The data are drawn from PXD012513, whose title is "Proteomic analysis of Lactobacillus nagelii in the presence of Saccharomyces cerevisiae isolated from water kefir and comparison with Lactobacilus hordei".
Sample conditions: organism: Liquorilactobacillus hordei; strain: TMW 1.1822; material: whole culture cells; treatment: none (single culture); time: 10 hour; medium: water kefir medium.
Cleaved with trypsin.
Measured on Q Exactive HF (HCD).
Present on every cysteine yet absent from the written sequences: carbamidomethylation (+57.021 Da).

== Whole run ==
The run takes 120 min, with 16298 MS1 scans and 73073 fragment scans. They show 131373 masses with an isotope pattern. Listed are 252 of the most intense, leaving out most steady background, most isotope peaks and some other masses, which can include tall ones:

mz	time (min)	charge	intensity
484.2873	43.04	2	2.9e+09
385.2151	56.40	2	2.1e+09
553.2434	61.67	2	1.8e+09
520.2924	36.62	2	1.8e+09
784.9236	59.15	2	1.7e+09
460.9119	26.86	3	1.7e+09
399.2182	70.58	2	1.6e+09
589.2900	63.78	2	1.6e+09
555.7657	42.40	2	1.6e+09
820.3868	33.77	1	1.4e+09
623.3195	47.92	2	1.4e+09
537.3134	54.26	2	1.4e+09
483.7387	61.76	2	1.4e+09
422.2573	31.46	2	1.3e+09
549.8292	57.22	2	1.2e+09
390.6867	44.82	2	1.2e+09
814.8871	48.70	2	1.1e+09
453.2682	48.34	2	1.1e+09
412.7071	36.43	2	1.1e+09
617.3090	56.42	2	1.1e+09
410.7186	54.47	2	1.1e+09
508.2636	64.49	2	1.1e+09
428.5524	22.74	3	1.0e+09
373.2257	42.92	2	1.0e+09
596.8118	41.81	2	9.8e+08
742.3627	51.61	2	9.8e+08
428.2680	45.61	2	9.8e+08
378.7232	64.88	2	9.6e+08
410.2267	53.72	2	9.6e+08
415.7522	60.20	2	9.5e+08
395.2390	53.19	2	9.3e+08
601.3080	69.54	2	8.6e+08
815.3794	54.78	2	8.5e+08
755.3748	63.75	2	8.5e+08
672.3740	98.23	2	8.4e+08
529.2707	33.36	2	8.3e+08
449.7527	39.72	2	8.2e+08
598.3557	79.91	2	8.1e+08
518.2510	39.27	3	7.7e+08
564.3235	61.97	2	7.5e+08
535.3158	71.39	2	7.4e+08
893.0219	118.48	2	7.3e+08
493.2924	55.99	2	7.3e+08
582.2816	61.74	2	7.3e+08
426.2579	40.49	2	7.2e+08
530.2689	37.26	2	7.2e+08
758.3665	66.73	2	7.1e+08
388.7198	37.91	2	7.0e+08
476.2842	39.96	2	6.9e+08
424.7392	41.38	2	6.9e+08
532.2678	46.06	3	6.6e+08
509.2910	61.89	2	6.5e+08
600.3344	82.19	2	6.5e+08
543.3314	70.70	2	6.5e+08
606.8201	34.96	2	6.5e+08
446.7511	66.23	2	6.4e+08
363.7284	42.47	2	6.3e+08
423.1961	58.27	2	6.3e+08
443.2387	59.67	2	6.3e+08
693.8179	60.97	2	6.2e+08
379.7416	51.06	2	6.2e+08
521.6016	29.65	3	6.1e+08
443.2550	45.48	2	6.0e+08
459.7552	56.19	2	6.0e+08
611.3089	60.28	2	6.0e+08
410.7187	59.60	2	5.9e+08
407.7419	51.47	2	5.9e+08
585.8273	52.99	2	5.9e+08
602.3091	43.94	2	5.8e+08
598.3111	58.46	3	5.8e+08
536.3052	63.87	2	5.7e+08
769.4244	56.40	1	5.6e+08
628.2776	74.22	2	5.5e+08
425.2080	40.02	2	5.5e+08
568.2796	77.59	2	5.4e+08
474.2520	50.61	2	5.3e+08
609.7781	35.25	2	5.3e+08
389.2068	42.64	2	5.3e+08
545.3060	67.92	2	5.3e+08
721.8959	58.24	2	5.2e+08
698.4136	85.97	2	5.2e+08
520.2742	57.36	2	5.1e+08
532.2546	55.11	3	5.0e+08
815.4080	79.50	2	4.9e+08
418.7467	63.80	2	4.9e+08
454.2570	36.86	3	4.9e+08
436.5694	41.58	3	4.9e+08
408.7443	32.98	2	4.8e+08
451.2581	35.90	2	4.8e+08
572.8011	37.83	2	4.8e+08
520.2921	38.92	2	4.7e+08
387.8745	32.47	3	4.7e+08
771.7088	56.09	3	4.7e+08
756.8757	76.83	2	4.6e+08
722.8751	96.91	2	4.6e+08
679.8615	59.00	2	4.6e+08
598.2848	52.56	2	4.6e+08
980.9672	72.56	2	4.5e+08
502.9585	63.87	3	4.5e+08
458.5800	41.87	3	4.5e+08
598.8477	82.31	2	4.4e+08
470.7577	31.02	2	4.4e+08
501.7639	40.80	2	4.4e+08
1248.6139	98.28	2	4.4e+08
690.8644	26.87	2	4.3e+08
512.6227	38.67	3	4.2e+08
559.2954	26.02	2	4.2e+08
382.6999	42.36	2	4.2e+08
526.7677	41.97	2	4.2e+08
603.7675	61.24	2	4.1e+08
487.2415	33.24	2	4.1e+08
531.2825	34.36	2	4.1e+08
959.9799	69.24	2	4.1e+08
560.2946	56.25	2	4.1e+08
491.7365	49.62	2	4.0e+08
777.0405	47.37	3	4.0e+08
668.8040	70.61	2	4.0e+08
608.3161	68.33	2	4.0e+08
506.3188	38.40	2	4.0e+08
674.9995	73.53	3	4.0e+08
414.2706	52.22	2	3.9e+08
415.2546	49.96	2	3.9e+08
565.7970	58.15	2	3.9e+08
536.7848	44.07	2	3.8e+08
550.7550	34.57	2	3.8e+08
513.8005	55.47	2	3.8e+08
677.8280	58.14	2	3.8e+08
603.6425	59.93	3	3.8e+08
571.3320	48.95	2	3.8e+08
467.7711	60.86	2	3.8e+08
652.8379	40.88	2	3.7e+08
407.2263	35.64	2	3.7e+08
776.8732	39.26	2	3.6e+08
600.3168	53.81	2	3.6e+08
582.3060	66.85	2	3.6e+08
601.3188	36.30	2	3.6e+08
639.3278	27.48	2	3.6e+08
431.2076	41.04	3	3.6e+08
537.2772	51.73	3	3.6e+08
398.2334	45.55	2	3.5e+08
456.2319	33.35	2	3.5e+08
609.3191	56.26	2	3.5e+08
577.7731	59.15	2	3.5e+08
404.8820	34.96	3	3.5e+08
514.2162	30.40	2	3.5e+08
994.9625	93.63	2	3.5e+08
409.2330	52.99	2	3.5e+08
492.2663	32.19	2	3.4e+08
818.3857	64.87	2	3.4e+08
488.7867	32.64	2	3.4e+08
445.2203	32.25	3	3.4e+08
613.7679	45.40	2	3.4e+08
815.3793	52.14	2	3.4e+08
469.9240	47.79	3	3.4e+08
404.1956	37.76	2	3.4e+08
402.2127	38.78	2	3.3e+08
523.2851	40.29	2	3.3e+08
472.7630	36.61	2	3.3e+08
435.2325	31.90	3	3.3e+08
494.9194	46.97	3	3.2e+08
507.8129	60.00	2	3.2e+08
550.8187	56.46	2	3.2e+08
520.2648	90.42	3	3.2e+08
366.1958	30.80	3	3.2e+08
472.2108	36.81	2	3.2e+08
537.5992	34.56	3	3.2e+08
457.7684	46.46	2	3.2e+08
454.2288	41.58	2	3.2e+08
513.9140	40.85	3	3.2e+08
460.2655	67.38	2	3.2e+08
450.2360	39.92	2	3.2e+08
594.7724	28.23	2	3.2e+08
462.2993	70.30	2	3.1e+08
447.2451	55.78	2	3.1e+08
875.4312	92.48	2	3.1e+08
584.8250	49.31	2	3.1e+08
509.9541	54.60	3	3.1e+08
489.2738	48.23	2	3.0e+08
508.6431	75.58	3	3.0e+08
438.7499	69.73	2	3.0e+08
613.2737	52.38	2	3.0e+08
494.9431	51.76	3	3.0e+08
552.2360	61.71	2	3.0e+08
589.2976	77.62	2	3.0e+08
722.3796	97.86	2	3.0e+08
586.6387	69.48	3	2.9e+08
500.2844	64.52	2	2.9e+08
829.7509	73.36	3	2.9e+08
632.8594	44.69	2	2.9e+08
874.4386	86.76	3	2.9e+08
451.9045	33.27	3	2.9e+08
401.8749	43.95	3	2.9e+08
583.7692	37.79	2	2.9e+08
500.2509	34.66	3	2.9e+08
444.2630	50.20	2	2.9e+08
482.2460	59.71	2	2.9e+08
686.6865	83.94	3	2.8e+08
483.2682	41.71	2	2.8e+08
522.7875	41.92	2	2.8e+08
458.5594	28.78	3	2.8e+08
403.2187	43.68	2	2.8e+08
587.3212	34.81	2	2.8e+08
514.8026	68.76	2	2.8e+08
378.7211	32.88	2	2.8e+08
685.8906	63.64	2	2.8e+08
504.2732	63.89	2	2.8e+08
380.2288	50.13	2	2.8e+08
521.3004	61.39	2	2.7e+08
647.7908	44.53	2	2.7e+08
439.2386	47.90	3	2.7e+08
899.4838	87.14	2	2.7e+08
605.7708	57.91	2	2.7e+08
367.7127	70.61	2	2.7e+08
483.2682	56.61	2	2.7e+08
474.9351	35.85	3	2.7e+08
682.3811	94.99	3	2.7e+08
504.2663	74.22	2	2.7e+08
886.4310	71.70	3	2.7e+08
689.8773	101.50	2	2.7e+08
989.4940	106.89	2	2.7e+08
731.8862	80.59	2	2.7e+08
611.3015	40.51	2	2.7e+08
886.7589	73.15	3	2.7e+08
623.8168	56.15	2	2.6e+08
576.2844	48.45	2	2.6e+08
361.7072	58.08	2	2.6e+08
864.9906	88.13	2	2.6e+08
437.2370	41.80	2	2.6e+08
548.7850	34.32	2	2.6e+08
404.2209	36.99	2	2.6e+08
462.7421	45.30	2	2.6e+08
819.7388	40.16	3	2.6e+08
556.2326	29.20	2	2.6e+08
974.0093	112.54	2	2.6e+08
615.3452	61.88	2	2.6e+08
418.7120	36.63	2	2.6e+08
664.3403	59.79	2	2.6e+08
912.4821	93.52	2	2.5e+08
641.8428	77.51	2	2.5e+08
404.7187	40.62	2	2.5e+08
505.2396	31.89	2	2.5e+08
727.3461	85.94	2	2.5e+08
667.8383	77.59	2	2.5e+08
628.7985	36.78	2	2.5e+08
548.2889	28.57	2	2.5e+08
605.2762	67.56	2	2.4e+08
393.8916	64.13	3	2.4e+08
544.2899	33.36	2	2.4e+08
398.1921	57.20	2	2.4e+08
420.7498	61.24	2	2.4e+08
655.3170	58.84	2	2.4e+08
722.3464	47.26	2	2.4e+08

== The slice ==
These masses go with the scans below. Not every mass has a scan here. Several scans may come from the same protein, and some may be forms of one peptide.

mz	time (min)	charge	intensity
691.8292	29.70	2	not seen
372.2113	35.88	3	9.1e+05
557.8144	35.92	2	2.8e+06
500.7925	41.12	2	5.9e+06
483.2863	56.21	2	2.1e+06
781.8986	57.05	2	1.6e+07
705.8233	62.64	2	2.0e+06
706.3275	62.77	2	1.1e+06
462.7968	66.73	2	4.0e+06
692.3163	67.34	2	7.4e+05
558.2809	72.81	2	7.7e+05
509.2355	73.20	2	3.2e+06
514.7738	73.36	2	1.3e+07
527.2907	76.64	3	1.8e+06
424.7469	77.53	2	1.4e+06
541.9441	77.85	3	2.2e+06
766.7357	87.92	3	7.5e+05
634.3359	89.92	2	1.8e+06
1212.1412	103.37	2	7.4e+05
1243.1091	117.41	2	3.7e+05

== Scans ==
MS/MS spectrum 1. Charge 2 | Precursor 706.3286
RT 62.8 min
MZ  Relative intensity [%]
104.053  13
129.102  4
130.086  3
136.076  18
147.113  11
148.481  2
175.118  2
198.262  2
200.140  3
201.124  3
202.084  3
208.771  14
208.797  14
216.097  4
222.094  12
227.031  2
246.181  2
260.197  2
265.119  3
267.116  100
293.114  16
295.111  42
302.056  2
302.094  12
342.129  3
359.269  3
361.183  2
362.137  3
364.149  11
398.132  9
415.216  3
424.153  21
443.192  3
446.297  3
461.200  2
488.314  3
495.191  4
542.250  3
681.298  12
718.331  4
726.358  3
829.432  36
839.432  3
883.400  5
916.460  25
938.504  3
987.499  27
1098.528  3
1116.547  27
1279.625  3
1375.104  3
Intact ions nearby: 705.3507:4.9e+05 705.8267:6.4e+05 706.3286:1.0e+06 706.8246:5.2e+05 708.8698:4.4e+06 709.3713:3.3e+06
Call: MYEASPEDEVLK as its M+1 isotope
ID confidence: very strong, 99%
Not ruled out: none close
Protein: RNA polymerase sigma factor FliA (fliA, A0A0A7RFR7, Liquorilactobacillus hordei)
Fragment assignments:
ion	m/z
y1	147.113
y2	260.197
y3	359.269
y4	488.314
y7	829.432
y7^2	415.216
y8	916.460
y9	987.499
y10	1116.547
y11	1279.625
b2	295.111
b3	424.153
b4	495.191
y1-H2O	129.102
y1-NH3	130.086
y10-H2O	1098.528
a2	267.116
int YE-CO	265.119
int YE	293.114
int PED	342.129
int YEA	364.149
imm. M	104.053
imm. Y	136.076

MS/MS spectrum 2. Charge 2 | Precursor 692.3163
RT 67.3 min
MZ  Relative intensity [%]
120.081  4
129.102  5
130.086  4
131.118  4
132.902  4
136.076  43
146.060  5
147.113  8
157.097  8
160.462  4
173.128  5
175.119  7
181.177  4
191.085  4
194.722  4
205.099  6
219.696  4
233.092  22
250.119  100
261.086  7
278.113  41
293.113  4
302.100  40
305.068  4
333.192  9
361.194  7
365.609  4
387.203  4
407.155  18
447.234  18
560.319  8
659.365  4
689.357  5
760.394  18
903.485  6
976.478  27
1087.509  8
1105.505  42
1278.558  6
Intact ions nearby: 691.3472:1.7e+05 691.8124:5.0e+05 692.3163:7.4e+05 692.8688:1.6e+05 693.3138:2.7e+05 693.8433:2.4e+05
Call: NYEDTAELNWK as its M+1 isotope
ID confidence: very strong, 99%
Not ruled out: none close
Protein: DUF2207 domain-containing protein (BSQ49_08950, A0A3Q8CYE4, Liquorilactobacillus hordei)
Fragment assignments:
ion	m/z
y1	147.113
y2	333.192
y3	447.234
y4	560.319
y5	689.357
y6	760.394
y8	976.478
y9	1105.505
b2	278.113
b3	407.155
y1-H2O	129.102
y1-NH3	130.086
y9-H2O	1087.509
b2-NH3	261.086
a2	250.119
int YE	293.113
imm. Y	136.076

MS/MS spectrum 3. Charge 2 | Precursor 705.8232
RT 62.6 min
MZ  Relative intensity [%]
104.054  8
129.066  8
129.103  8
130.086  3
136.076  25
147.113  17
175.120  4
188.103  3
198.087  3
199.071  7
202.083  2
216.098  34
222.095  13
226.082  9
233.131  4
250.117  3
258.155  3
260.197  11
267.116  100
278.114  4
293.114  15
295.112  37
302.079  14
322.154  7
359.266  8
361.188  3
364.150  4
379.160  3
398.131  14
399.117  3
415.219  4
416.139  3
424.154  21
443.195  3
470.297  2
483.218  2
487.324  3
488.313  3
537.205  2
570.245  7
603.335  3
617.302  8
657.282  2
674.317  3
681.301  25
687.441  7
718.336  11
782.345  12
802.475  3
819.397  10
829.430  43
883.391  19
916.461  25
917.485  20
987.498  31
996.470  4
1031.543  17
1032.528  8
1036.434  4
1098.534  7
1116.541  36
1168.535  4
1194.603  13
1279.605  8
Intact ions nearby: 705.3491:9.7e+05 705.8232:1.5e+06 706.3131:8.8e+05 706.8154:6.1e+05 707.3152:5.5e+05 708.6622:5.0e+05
Call: MYEASPEDEVLK
ID confidence: very strong, 99%
Not ruled out: none close
Protein: RNA polymerase sigma factor FliA (fliA, A0A0A7RFR7, Liquorilactobacillus hordei)
Fragment assignments:
ion	m/z
y1	147.113
y2	260.197
y3	359.266
y4	488.313
y5	603.335
y7	829.430
y7^2	415.219
y8	916.461
y9	987.498
y10	1116.541
y11	1279.605
b2	295.112
b3	424.154
y1-H2O	129.103
y1-NH3	130.086
y4-H2O	470.297
y10-H2O	1098.534
a2	267.116
int YE	293.114
int YEA	364.150
imm. M	104.054
imm. Y	136.076
Further peaks fit a co-eluting peptide: ENGDITTPFDM[Oxidation]R, 2+, precursor 706.31. Ions: y1 175.120, y2 322.154, b4 416.139, y5 681.301, y6 782.345, y7 883.391, y10 1168.535

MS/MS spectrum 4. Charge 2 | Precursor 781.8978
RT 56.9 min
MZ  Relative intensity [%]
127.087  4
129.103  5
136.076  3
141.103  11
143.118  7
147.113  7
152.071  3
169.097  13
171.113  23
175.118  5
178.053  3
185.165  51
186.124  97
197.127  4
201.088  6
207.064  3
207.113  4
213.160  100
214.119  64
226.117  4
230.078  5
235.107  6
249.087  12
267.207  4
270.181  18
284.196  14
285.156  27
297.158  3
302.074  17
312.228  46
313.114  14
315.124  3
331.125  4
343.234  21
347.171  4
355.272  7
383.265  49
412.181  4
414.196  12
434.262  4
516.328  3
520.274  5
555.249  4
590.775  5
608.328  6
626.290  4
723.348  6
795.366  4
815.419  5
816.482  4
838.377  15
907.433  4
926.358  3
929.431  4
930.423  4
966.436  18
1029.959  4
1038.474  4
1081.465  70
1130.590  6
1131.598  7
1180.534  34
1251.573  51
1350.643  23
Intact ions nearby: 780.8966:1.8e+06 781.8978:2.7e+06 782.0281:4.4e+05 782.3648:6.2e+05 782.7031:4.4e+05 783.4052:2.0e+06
Call: VLVAVDQDDSSSSIK
ID confidence: very strong, 99%
Not ruled out: none close
Protein: Universal stress protein UspA (BSQ49_08505, A0A3S6QVI4, Liquorilactobacillus hordei)
Fragment assignments:
ion	m/z
y1	147.113
y4	434.262
y6	608.328
y7	723.348
y8	838.377
y9	966.436
y10	1081.465
y11	1180.534
y11^2	590.775
y12	1251.573
y12^2	626.290
y13	1350.643
b2	213.160
b3	312.228
b4	383.265
y1-H2O	129.103
a2	185.165
a4	355.272
int VA-CO	143.118
int VA	171.113
int VAV	270.181
int LVA	284.196
int AVDQ	414.196

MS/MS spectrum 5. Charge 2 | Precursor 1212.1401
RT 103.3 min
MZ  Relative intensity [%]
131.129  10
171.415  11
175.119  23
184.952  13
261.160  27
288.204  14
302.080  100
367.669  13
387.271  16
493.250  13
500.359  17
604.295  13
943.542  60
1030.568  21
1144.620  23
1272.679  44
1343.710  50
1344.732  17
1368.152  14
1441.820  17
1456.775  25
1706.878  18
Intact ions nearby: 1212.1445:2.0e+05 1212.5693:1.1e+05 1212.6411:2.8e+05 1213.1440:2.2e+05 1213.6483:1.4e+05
Call: IFIGSQASYLAQNSPCSVLVIR
ID confidence: very strong, 99%
Not ruled out: none close
Protein: Universal stress protein UspA (BSQ49_08505, A0A3S6QVI4, Liquorilactobacillus hordei)
Fragment assignments:
ion	m/z
y1	175.119
y2	288.204
y3	387.271
y4	500.359
y8	943.542
y9	1030.568
y10	1144.620
y11	1272.679
y12	1343.710
y13	1456.775
y15	1706.878
b2	261.160

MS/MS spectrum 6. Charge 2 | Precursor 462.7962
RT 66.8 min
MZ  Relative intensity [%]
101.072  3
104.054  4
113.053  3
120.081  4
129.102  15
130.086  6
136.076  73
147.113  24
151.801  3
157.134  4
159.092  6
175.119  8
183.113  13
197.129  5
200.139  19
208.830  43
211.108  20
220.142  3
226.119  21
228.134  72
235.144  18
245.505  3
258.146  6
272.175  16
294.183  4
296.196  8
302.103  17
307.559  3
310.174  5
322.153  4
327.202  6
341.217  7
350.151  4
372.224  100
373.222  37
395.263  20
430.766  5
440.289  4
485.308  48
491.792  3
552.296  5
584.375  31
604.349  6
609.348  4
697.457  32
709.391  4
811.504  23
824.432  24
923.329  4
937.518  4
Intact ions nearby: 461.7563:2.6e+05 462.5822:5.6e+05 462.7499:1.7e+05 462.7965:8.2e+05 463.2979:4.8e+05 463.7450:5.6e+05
Call: INIVLPQK
ID confidence: very strong, 99%
Not ruled out: none close
Protein: DUF2207 domain-containing protein (BSQ49_08950, A0A3Q8CYE4, Liquorilactobacillus hordei)
Fragment assignments:
ion	m/z
y1	147.113
y3	372.224
y4	485.308
y5	584.375
y6	697.457
y7	811.504
b2	228.134
b3	341.217
b4	440.289
y1-H2O	129.102
y1-NH3	130.086
y2-NH3	258.146
b2-NH3	211.108
a2	200.139
int PQ	226.119
int NIV	327.202
imm. Q	101.072

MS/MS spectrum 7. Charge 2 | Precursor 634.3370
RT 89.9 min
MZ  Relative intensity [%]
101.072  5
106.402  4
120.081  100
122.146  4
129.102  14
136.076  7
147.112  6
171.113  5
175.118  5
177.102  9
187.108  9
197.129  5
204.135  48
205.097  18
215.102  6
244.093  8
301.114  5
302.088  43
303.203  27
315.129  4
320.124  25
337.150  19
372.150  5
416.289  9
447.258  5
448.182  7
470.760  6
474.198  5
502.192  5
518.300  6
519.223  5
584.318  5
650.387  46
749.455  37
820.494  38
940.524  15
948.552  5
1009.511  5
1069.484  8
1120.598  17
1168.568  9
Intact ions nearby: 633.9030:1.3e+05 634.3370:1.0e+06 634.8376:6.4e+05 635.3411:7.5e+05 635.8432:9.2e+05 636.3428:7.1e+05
Call: FGDQAVSFLVGK
ID confidence: very strong, 99%
Not ruled out: none close
Protein: PTS fructose transporter subunit IID (BSQ49_10175, A0A3Q8CTF4, Liquorilactobacillus hordei)
Fragment assignments:
ion	m/z
y1	147.112
y2	204.135
y3	303.203
y4	416.289
y6	650.387
y7	749.455
y8	820.494
y9	948.552
y11	1120.598
b2	205.097
b3	320.124
b4	448.182
b5	519.223
y1-H2O	129.102
y2-NH3	187.108
b5-NH3	502.192
a2	177.102
int AV	171.113
int DQ	244.093
int GDQ	301.114
int DQA	315.129
int GDQA	372.150
int VSFL	447.258
imm. Q	101.072
imm. F	120.081

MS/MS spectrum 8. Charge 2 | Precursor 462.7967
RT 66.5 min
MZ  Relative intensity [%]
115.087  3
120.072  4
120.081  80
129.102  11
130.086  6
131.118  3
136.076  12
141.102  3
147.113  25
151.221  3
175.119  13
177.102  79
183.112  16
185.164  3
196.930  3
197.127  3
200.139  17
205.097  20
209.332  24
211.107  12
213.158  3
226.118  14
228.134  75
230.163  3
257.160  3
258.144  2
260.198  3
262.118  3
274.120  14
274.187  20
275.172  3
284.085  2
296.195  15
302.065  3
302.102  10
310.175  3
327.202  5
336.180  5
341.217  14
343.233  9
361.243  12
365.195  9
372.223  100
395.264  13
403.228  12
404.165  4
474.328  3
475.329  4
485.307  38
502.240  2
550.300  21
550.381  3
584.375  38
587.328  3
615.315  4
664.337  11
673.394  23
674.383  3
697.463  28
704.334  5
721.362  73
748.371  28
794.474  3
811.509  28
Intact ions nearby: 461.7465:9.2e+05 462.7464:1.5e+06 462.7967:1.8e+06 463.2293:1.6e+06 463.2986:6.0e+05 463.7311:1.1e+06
The same precursor as scan 6 and at about the same time. The peaks in common include that scan's b2, b3, y1, y3, y4, y5, y6 and y7.
Call: INIVLPQK
ID confidence: very strong, 99%
Not ruled out: none close
Protein: DUF2207 domain-containing protein (BSQ49_08950, A0A3Q8CYE4, Liquorilactobacillus hordei)
Fragment assignments:
ion	m/z
y1	147.113
y2	275.172
y3	372.223
y4	485.307
y5	584.375
y6	697.463
y7	811.509
b2	228.134
b3	341.217
y1-H2O	129.102
y1-NH3	130.086
y2-H2O	257.160
y2-NH3	258.144
y7-NH3	794.474
b2-NH3	211.107
a2	200.139
int NIV	327.202

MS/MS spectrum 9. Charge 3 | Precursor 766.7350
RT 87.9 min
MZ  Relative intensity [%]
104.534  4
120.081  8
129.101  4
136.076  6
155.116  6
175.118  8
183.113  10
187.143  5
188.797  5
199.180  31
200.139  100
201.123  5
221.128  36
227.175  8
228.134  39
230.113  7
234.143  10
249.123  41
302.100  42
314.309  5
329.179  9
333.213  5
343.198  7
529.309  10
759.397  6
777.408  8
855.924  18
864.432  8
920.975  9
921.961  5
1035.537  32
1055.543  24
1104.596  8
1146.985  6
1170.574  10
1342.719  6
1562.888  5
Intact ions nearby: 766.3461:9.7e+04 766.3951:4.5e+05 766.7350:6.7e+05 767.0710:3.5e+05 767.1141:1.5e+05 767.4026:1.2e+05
Call: NITQLQAWTHGELSGNTIVSK as its M+1 isotope
ID confidence: strong, 90%
Not ruled out: none close
Protein: DUF2207 domain-containing protein (BSQ49_08950, A0A3Q8CYE4, Liquorilactobacillus hordei)
Fragment assignments:
ion	m/z
y2	234.143
y3	333.213
y11	1104.596
y13	1342.719
y16^2	864.432
y17^2	920.975
y19^2	1035.537
b2	228.134
b3	329.179
y1-H2O	129.101
y16-NH3^2	855.924
a2	200.139
int LS-H2O	183.113
int LS	201.123
int TQ	230.113
int ITQ	343.198

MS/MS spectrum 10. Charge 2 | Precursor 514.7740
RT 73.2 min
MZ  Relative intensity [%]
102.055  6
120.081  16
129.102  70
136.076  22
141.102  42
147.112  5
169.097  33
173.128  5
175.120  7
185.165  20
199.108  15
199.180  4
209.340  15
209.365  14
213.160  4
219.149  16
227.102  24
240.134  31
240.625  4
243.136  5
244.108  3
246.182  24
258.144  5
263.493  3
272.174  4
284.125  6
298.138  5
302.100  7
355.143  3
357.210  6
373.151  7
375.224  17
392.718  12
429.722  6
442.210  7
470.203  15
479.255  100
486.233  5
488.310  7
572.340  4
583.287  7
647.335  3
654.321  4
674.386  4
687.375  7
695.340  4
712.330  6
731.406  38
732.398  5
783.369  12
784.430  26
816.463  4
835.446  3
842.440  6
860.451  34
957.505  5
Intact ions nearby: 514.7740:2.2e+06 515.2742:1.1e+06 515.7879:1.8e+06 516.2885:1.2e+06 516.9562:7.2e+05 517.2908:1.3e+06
Call: KSFQYEVK
ID confidence: very weak, 30%
Not ruled out: none close
Protein: [NU+] prion formation protein 1 (NEW1, Q08972, Saccharomyces cerevisiae), if the peptide is right
Fragment assignments:
ion	m/z
y1	147.112
y2	246.182
y3	375.224
b5	654.321
b6	783.369
y1-H2O	129.102
y3-H2O	357.210
y7-NH3^2	442.210
b2-NH3	199.108
imm. E	102.055
imm. F	120.081
imm. Y	136.076

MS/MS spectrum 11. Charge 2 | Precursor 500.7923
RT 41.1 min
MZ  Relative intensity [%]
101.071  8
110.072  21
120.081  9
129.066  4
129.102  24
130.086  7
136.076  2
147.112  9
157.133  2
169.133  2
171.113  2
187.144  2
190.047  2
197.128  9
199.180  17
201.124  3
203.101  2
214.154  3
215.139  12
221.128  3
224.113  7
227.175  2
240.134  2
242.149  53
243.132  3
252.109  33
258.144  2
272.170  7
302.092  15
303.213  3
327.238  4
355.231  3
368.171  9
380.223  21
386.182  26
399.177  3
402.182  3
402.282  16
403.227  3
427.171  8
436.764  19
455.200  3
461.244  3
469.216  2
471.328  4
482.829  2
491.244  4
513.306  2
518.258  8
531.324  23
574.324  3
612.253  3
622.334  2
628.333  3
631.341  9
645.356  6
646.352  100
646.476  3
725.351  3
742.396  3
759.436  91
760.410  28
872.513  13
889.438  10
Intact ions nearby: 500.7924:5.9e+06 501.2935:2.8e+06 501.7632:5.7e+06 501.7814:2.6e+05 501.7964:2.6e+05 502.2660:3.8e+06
Call: GAIIDEVRK
ID confidence: very strong, 99%
Not ruled out: none close
Protein: RNA polymerase sigma factor FliA (fliA, A0A0A7RFR7, Liquorilactobacillus hordei)
Fragment assignments:
ion	m/z
y1	147.112
y2	303.213
y3	402.282
y4	531.324
y5	646.352
y6	759.436
y6^2	380.223
y7	872.513
y7^2	436.764
b2	129.066
b3	242.149
b4	355.231
y1-H2O	129.102
y1-NH3	130.086
a2	101.071
a3	214.154
a4	327.238
int II-CO	199.180
int II	227.175

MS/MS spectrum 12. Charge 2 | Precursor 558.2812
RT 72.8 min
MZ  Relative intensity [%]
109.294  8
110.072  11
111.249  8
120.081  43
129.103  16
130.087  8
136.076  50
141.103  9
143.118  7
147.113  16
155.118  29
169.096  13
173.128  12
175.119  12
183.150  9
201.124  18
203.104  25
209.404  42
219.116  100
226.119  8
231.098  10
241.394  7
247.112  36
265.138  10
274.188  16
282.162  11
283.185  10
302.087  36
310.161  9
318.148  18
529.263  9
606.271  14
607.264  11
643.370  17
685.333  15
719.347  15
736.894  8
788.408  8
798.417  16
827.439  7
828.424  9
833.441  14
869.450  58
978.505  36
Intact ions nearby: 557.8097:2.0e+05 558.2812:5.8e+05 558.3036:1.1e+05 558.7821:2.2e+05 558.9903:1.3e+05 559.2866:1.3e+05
Call: M[Oxidation]VAINNFYK
ID confidence: moderate, 80%
Not ruled out: none close
Protein: RNA polymerase sigma factor FliA (fliA, A0A0A7RFR7, Liquorilactobacillus hordei), if the peptide is right
Fragment assignments:
ion	m/z
y1	147.113
y5	685.333
y6	798.417
y7	869.450
b2	247.112
b3	318.148
y1-H2O	129.103
y1-NH3	130.087
a2	219.116
imm. F	120.081
imm. Y	136.076

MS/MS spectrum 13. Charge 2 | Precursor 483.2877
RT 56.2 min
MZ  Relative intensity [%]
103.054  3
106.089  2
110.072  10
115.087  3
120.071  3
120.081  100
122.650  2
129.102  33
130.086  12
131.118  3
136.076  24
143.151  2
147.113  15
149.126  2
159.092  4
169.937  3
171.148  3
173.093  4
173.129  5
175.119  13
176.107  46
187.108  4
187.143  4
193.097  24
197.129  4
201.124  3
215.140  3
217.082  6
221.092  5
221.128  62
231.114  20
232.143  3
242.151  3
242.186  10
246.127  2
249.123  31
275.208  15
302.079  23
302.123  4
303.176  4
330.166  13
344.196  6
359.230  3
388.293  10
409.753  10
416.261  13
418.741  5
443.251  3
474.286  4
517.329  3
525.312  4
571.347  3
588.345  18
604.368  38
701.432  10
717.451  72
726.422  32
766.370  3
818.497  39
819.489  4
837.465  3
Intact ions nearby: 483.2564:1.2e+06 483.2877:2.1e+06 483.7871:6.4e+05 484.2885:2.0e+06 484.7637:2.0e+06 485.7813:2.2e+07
Call: FTLSELKK
ID confidence: very strong, 99%
Not ruled out: none close
Protein: DUF2207 domain-containing protein (BSQ49_08950, A0A3Q8CYE4, Liquorilactobacillus hordei)
Fragment assignments:
ion	m/z
y1	147.113
y2	275.208
y3	388.293
y5	604.368
y6	717.451
y6^2	359.230
y7	818.497
y7^2	409.753
b2	249.123
y1-H2O	129.102
y1-NH3	130.086
b2-H2O	231.114
b3-H2O	344.196
a2	221.128
precursor-H2O^2	474.286
int LS-CO	173.129
int TL-CO	187.143
int TL-H2O	197.129
int LS	201.124
int TL	215.140
int SE	217.082
int LK	242.186
int LSE	330.166
int LSEL	443.251
imm. F	120.081

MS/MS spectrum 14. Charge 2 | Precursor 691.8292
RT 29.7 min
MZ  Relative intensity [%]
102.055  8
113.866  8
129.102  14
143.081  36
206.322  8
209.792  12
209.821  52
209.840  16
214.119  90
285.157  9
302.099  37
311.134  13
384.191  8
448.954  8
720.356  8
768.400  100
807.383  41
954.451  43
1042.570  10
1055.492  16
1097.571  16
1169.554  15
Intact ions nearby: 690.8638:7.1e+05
Call: VNNTFSQTQSEK
ID confidence: strong, 90%
Not ruled out: none close
Protein: DUF2207 domain-containing protein (BSQ49_08950, A0A3Q8CYE4, Liquorilactobacillus hordei)
Fragment assignments:
ion	m/z
y6	720.356
y7	807.383
y8	954.451
y9	1055.492
y10	1169.554
b2	214.119
y1-H2O	129.102
b3-NH3	311.134
imm. E	102.055

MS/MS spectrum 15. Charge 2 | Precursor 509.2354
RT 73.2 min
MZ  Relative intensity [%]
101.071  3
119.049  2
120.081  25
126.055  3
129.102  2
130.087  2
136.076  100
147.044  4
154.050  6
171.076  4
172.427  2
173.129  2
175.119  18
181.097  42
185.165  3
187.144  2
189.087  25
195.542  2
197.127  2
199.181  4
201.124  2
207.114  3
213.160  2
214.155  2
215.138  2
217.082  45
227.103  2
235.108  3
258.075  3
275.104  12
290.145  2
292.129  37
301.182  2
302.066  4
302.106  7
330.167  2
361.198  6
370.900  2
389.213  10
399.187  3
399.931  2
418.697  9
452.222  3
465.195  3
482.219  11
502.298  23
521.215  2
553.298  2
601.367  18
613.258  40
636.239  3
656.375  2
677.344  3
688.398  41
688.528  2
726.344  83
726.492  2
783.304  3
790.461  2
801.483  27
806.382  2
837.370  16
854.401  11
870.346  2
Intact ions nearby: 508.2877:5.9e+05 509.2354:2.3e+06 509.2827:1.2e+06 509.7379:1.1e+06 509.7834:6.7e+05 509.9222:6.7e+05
Call: YQIMCFR
ID confidence: very strong, 99%
Not ruled out: none close
Protein: DUF2207 domain-containing protein (BSQ49_08950, A0A3Q8CYE4, Liquorilactobacillus hordei)
Fragment assignments:
ion	m/z
y1	175.119
y3	482.219
y4	613.258
y5	726.344
y6	854.401
b2	292.129
y3-NH3	465.195
y6-NH3	837.370
b2-NH3	275.104
imm. Q	101.071
imm. F	120.081
imm. Y	136.076

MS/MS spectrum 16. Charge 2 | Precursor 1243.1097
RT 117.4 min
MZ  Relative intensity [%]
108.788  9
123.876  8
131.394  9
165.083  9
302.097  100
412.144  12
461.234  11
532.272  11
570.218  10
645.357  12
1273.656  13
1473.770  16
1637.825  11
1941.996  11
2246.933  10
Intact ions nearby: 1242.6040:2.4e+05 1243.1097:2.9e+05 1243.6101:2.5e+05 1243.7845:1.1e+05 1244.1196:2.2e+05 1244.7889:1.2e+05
Call: EGDQLFSAYSLWQTNVLANAEK as its M+1 isotope
ID confidence: strong, 90%
Not ruled out: none close
Protein: DUF2207 domain-containing protein (BSQ49_08950, A0A3Q8CYE4, Liquorilactobacillus hordei)
Fragment assignments:
ion	m/z
y4	461.234
y5	532.272
y6	645.357
y11	1273.656
y13	1473.770
b3	302.097
b4-H2O	412.144

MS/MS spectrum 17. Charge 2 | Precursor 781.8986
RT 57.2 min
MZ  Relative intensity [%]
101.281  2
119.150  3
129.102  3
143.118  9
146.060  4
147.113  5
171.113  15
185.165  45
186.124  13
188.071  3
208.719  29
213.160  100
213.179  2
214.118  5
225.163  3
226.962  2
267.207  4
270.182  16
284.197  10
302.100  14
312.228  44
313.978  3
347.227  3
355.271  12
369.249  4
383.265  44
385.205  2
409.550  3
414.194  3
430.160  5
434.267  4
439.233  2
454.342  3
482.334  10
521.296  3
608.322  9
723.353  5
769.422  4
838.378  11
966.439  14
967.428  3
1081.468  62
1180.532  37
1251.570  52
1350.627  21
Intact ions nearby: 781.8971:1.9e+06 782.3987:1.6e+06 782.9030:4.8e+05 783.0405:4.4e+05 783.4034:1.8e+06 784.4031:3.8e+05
The same precursor as scan 4 and at about the same time. Shared peaks include that scan's y1, y6, y7, y8, y9, y10, y11 and y12.
Call: VLVAVDQDDSSSSIK
ID confidence: very strong, 99%
Not ruled out: none close
Protein: Universal stress protein UspA (BSQ49_08505, A0A3S6QVI4, Liquorilactobacillus hordei)
Fragment assignments:
ion	m/z
y1	147.113
y3	347.227
y5	521.296
y6	608.322
y7	723.353
y8	838.378
y9	966.439
y10	1081.468
y11	1180.532
y12	1251.570
b2	213.160
b3	312.228
b4	383.265
b5	482.334
y1-H2O	129.102
a2	185.165
a4	355.271
a5	454.342
int VA-CO	143.118
int VA	171.113
int VAV	270.182
int LVA	284.197

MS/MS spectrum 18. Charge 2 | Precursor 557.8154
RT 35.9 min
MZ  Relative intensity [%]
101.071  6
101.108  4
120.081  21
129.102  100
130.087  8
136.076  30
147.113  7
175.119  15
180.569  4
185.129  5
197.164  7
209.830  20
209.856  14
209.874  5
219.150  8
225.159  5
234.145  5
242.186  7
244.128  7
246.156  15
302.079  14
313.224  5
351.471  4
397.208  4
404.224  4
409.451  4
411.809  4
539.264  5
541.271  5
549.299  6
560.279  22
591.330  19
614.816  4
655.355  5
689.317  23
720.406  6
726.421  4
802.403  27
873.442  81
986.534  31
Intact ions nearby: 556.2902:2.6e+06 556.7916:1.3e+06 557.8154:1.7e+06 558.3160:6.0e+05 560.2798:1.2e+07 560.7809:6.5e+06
Call: KLALEANEAR
ID confidence: very strong, 99%
Not ruled out: none close
Protein: DUF2207 domain-containing protein (BSQ49_08950, A0A3Q8CYE4, Liquorilactobacillus hordei)
Fragment assignments:
ion	m/z
y1	175.119
y2	246.156
y5	560.279
y6	689.317
y7	802.403
y8	873.442
y9	986.534
b2	242.186
b3	313.224
b2-NH3	225.159
a1	101.108
precursor-NH3^2	549.299
int LA	185.129

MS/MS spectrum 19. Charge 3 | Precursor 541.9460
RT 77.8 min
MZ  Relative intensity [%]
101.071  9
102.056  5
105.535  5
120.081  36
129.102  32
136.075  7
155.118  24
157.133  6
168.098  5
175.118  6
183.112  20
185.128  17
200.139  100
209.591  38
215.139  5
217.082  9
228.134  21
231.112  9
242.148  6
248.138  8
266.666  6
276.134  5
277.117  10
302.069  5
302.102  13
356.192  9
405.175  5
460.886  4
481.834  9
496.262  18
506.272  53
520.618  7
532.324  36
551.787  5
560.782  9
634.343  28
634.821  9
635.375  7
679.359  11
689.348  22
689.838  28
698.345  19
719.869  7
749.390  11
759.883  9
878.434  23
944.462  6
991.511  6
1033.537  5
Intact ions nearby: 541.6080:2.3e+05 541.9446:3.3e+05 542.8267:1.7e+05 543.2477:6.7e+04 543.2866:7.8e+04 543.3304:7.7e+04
Call: NLQFEIEDKPFSR as its M+1 isotope
ID confidence: very strong, 99%
Not ruled out: none close
Protein: Universal stress protein UspA (BSQ49_08505, A0A3S6QVI4, Liquorilactobacillus hordei)
Fragment assignments:
ion	m/z
y1	175.118
y4	506.272
y6	749.390
y7	878.434
y8	991.511
y8^2	496.262
y9^2	560.782
y11^2	698.345
b2	228.134
b3	356.192
y11-NH3^2	689.838
a2	200.139
int LQ	242.148
int QF-CO	248.138
int QF	276.134
int FE	277.117
int QFE	405.175
imm. Q	101.071
imm. E	102.056
imm. F	120.081

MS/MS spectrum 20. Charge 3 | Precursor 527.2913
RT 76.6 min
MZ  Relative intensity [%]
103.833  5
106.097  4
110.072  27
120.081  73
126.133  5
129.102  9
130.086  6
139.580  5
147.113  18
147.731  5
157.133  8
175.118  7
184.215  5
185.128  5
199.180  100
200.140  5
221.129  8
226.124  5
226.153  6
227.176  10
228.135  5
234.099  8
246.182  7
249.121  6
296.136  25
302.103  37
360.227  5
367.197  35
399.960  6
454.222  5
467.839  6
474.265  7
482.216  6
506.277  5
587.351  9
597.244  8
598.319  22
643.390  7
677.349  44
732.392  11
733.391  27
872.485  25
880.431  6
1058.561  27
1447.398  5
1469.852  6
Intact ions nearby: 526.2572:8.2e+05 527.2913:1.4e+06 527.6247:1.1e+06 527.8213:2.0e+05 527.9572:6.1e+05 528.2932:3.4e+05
Call: IIGTHWDVALNNVK
ID confidence: very strong, 99%
Not ruled out: none close
Protein: DUF2207 domain-containing protein (BSQ49_08950, A0A3Q8CYE4, Liquorilactobacillus hordei)
Fragment assignments:
ion	m/z
y1	147.113
y2	246.182
y3	360.227
y4	474.265
y5	587.351
y8	872.485
y9	1058.561
y10^2	598.319
y12^2	677.349
b2	227.176
y1-H2O	129.102
y1-NH3	130.086
a2	199.180
int AL-CO	157.133
int AL	185.128
int LN-CO	200.140
int LN	228.135
int GTH	296.136
int GTHW	482.216
imm. H	110.072

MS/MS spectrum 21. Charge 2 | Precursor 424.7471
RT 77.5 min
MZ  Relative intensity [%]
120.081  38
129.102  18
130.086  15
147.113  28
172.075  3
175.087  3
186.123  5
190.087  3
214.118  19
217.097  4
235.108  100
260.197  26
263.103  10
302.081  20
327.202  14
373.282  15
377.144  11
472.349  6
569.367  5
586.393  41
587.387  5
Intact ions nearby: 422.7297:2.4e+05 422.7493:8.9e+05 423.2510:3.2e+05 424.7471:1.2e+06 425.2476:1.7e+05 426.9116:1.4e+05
Call: DFNVILK
ID confidence: very strong, 99%
Not ruled out: none close
Protein: DUF2207 domain-containing protein (BSQ49_08950, A0A3Q8CYE4, Liquorilactobacillus hordei)
Fragment assignments:
ion	m/z
y1	147.113
y2	260.197
y3	373.282
y4	472.349
y5	586.393
b2	263.103
b3	377.144
y1-H2O	129.102
y1-NH3	130.086
y5-NH3	569.367
a2	235.108
int NV-CO	186.123
int NV	214.118
int NVI	327.202
imm. F	120.081

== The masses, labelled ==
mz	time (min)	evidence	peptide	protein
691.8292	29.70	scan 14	VNNTFSQTQSEK	DUF2207 domain-containing protein (A0A3Q8CYE4)
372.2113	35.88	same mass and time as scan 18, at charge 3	KLALEANEAR	DUF2207 domain-containing protein (A0A3Q8CYE4)
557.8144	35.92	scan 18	KLALEANEAR	DUF2207 domain-containing protein (A0A3Q8CYE4)
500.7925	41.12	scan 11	GAIIDEVRK	fliA
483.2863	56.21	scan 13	FTLSELKK	DUF2207 domain-containing protein (A0A3Q8CYE4)
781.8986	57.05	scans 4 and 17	VLVAVDQDDSSSSIK	Universal stress protein UspA (A0A3S6QVI4)
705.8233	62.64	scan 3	MYEASPEDEVLK	fliA
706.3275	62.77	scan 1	MYEASPEDEVLK as its M+1 isotope	fliA
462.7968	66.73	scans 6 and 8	INIVLPQK	DUF2207 domain-containing protein (A0A3Q8CYE4)
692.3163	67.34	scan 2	NYEDTAELNWK as its M+1 isotope	DUF2207 domain-containing protein (A0A3Q8CYE4)
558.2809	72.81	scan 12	M[Oxidation]VAINNFYK (uncertain)	fliA, if the peptide is right
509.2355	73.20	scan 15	YQIMCFR	DUF2207 domain-containing protein (A0A3Q8CYE4)
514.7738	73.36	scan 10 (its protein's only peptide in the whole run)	KSFQYEVK (only a guess)	NEW1, if the peptide is right (rests on one peptide)
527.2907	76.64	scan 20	IIGTHWDVALNNVK	DUF2207 domain-containing protein (A0A3Q8CYE4)
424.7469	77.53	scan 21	DFNVILK	DUF2207 domain-containing protein (A0A3Q8CYE4)
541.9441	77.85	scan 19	NLQFEIEDKPFSR as its M+1 isotope	Universal stress protein UspA (A0A3S6QVI4)
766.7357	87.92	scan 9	NITQLQAWTHGELSGNTIVSK as its M+1 isotope	DUF2207 domain-containing protein (A0A3Q8CYE4)
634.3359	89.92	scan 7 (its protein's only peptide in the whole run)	FGDQAVSFLVGK	PTS fructose transporter subunit IID (A0A3Q8CTF4) (rests on one peptide)
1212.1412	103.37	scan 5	IFIGSQASYLAQNSPCSVLVIR	Universal stress protein UspA (A0A3S6QVI4)
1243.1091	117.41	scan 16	EGDQLFSAYSLWQTNVLANAEK as its M+1 isotope	DUF2207 domain-containing protein (A0A3Q8CYE4)

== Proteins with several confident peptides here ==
- Scans 1, 3 and 11: 2 peptides of RNA polymerase sigma factor FliA (fliA, A0A0A7RFR7, Liquorilactobacillus hordei). These scans cover residues 1-12 and 69-77 of its 237 residues. Scan 12 may belong here too.
- Scans 2, 6, 8, 9, 13, 14, 15, 16, 18, 20 and 21: 10 peptides of DUF2207 domain-containing protein (BSQ49_08950, A0A3Q8CYE4, Liquorilactobacillus hordei). These scans cover residues 92-103, 132-185, 235-244, 339-345, 369-376, 383-404 and 477-483 of its 593 residues.
- Scans 4, 5, 17 and 19: 3 peptides of Universal stress protein UspA (BSQ49_08505, A0A3S6QVI4, Liquorilactobacillus hordei). These scans cover residues 7-34 and 139-160 of its 161 residues.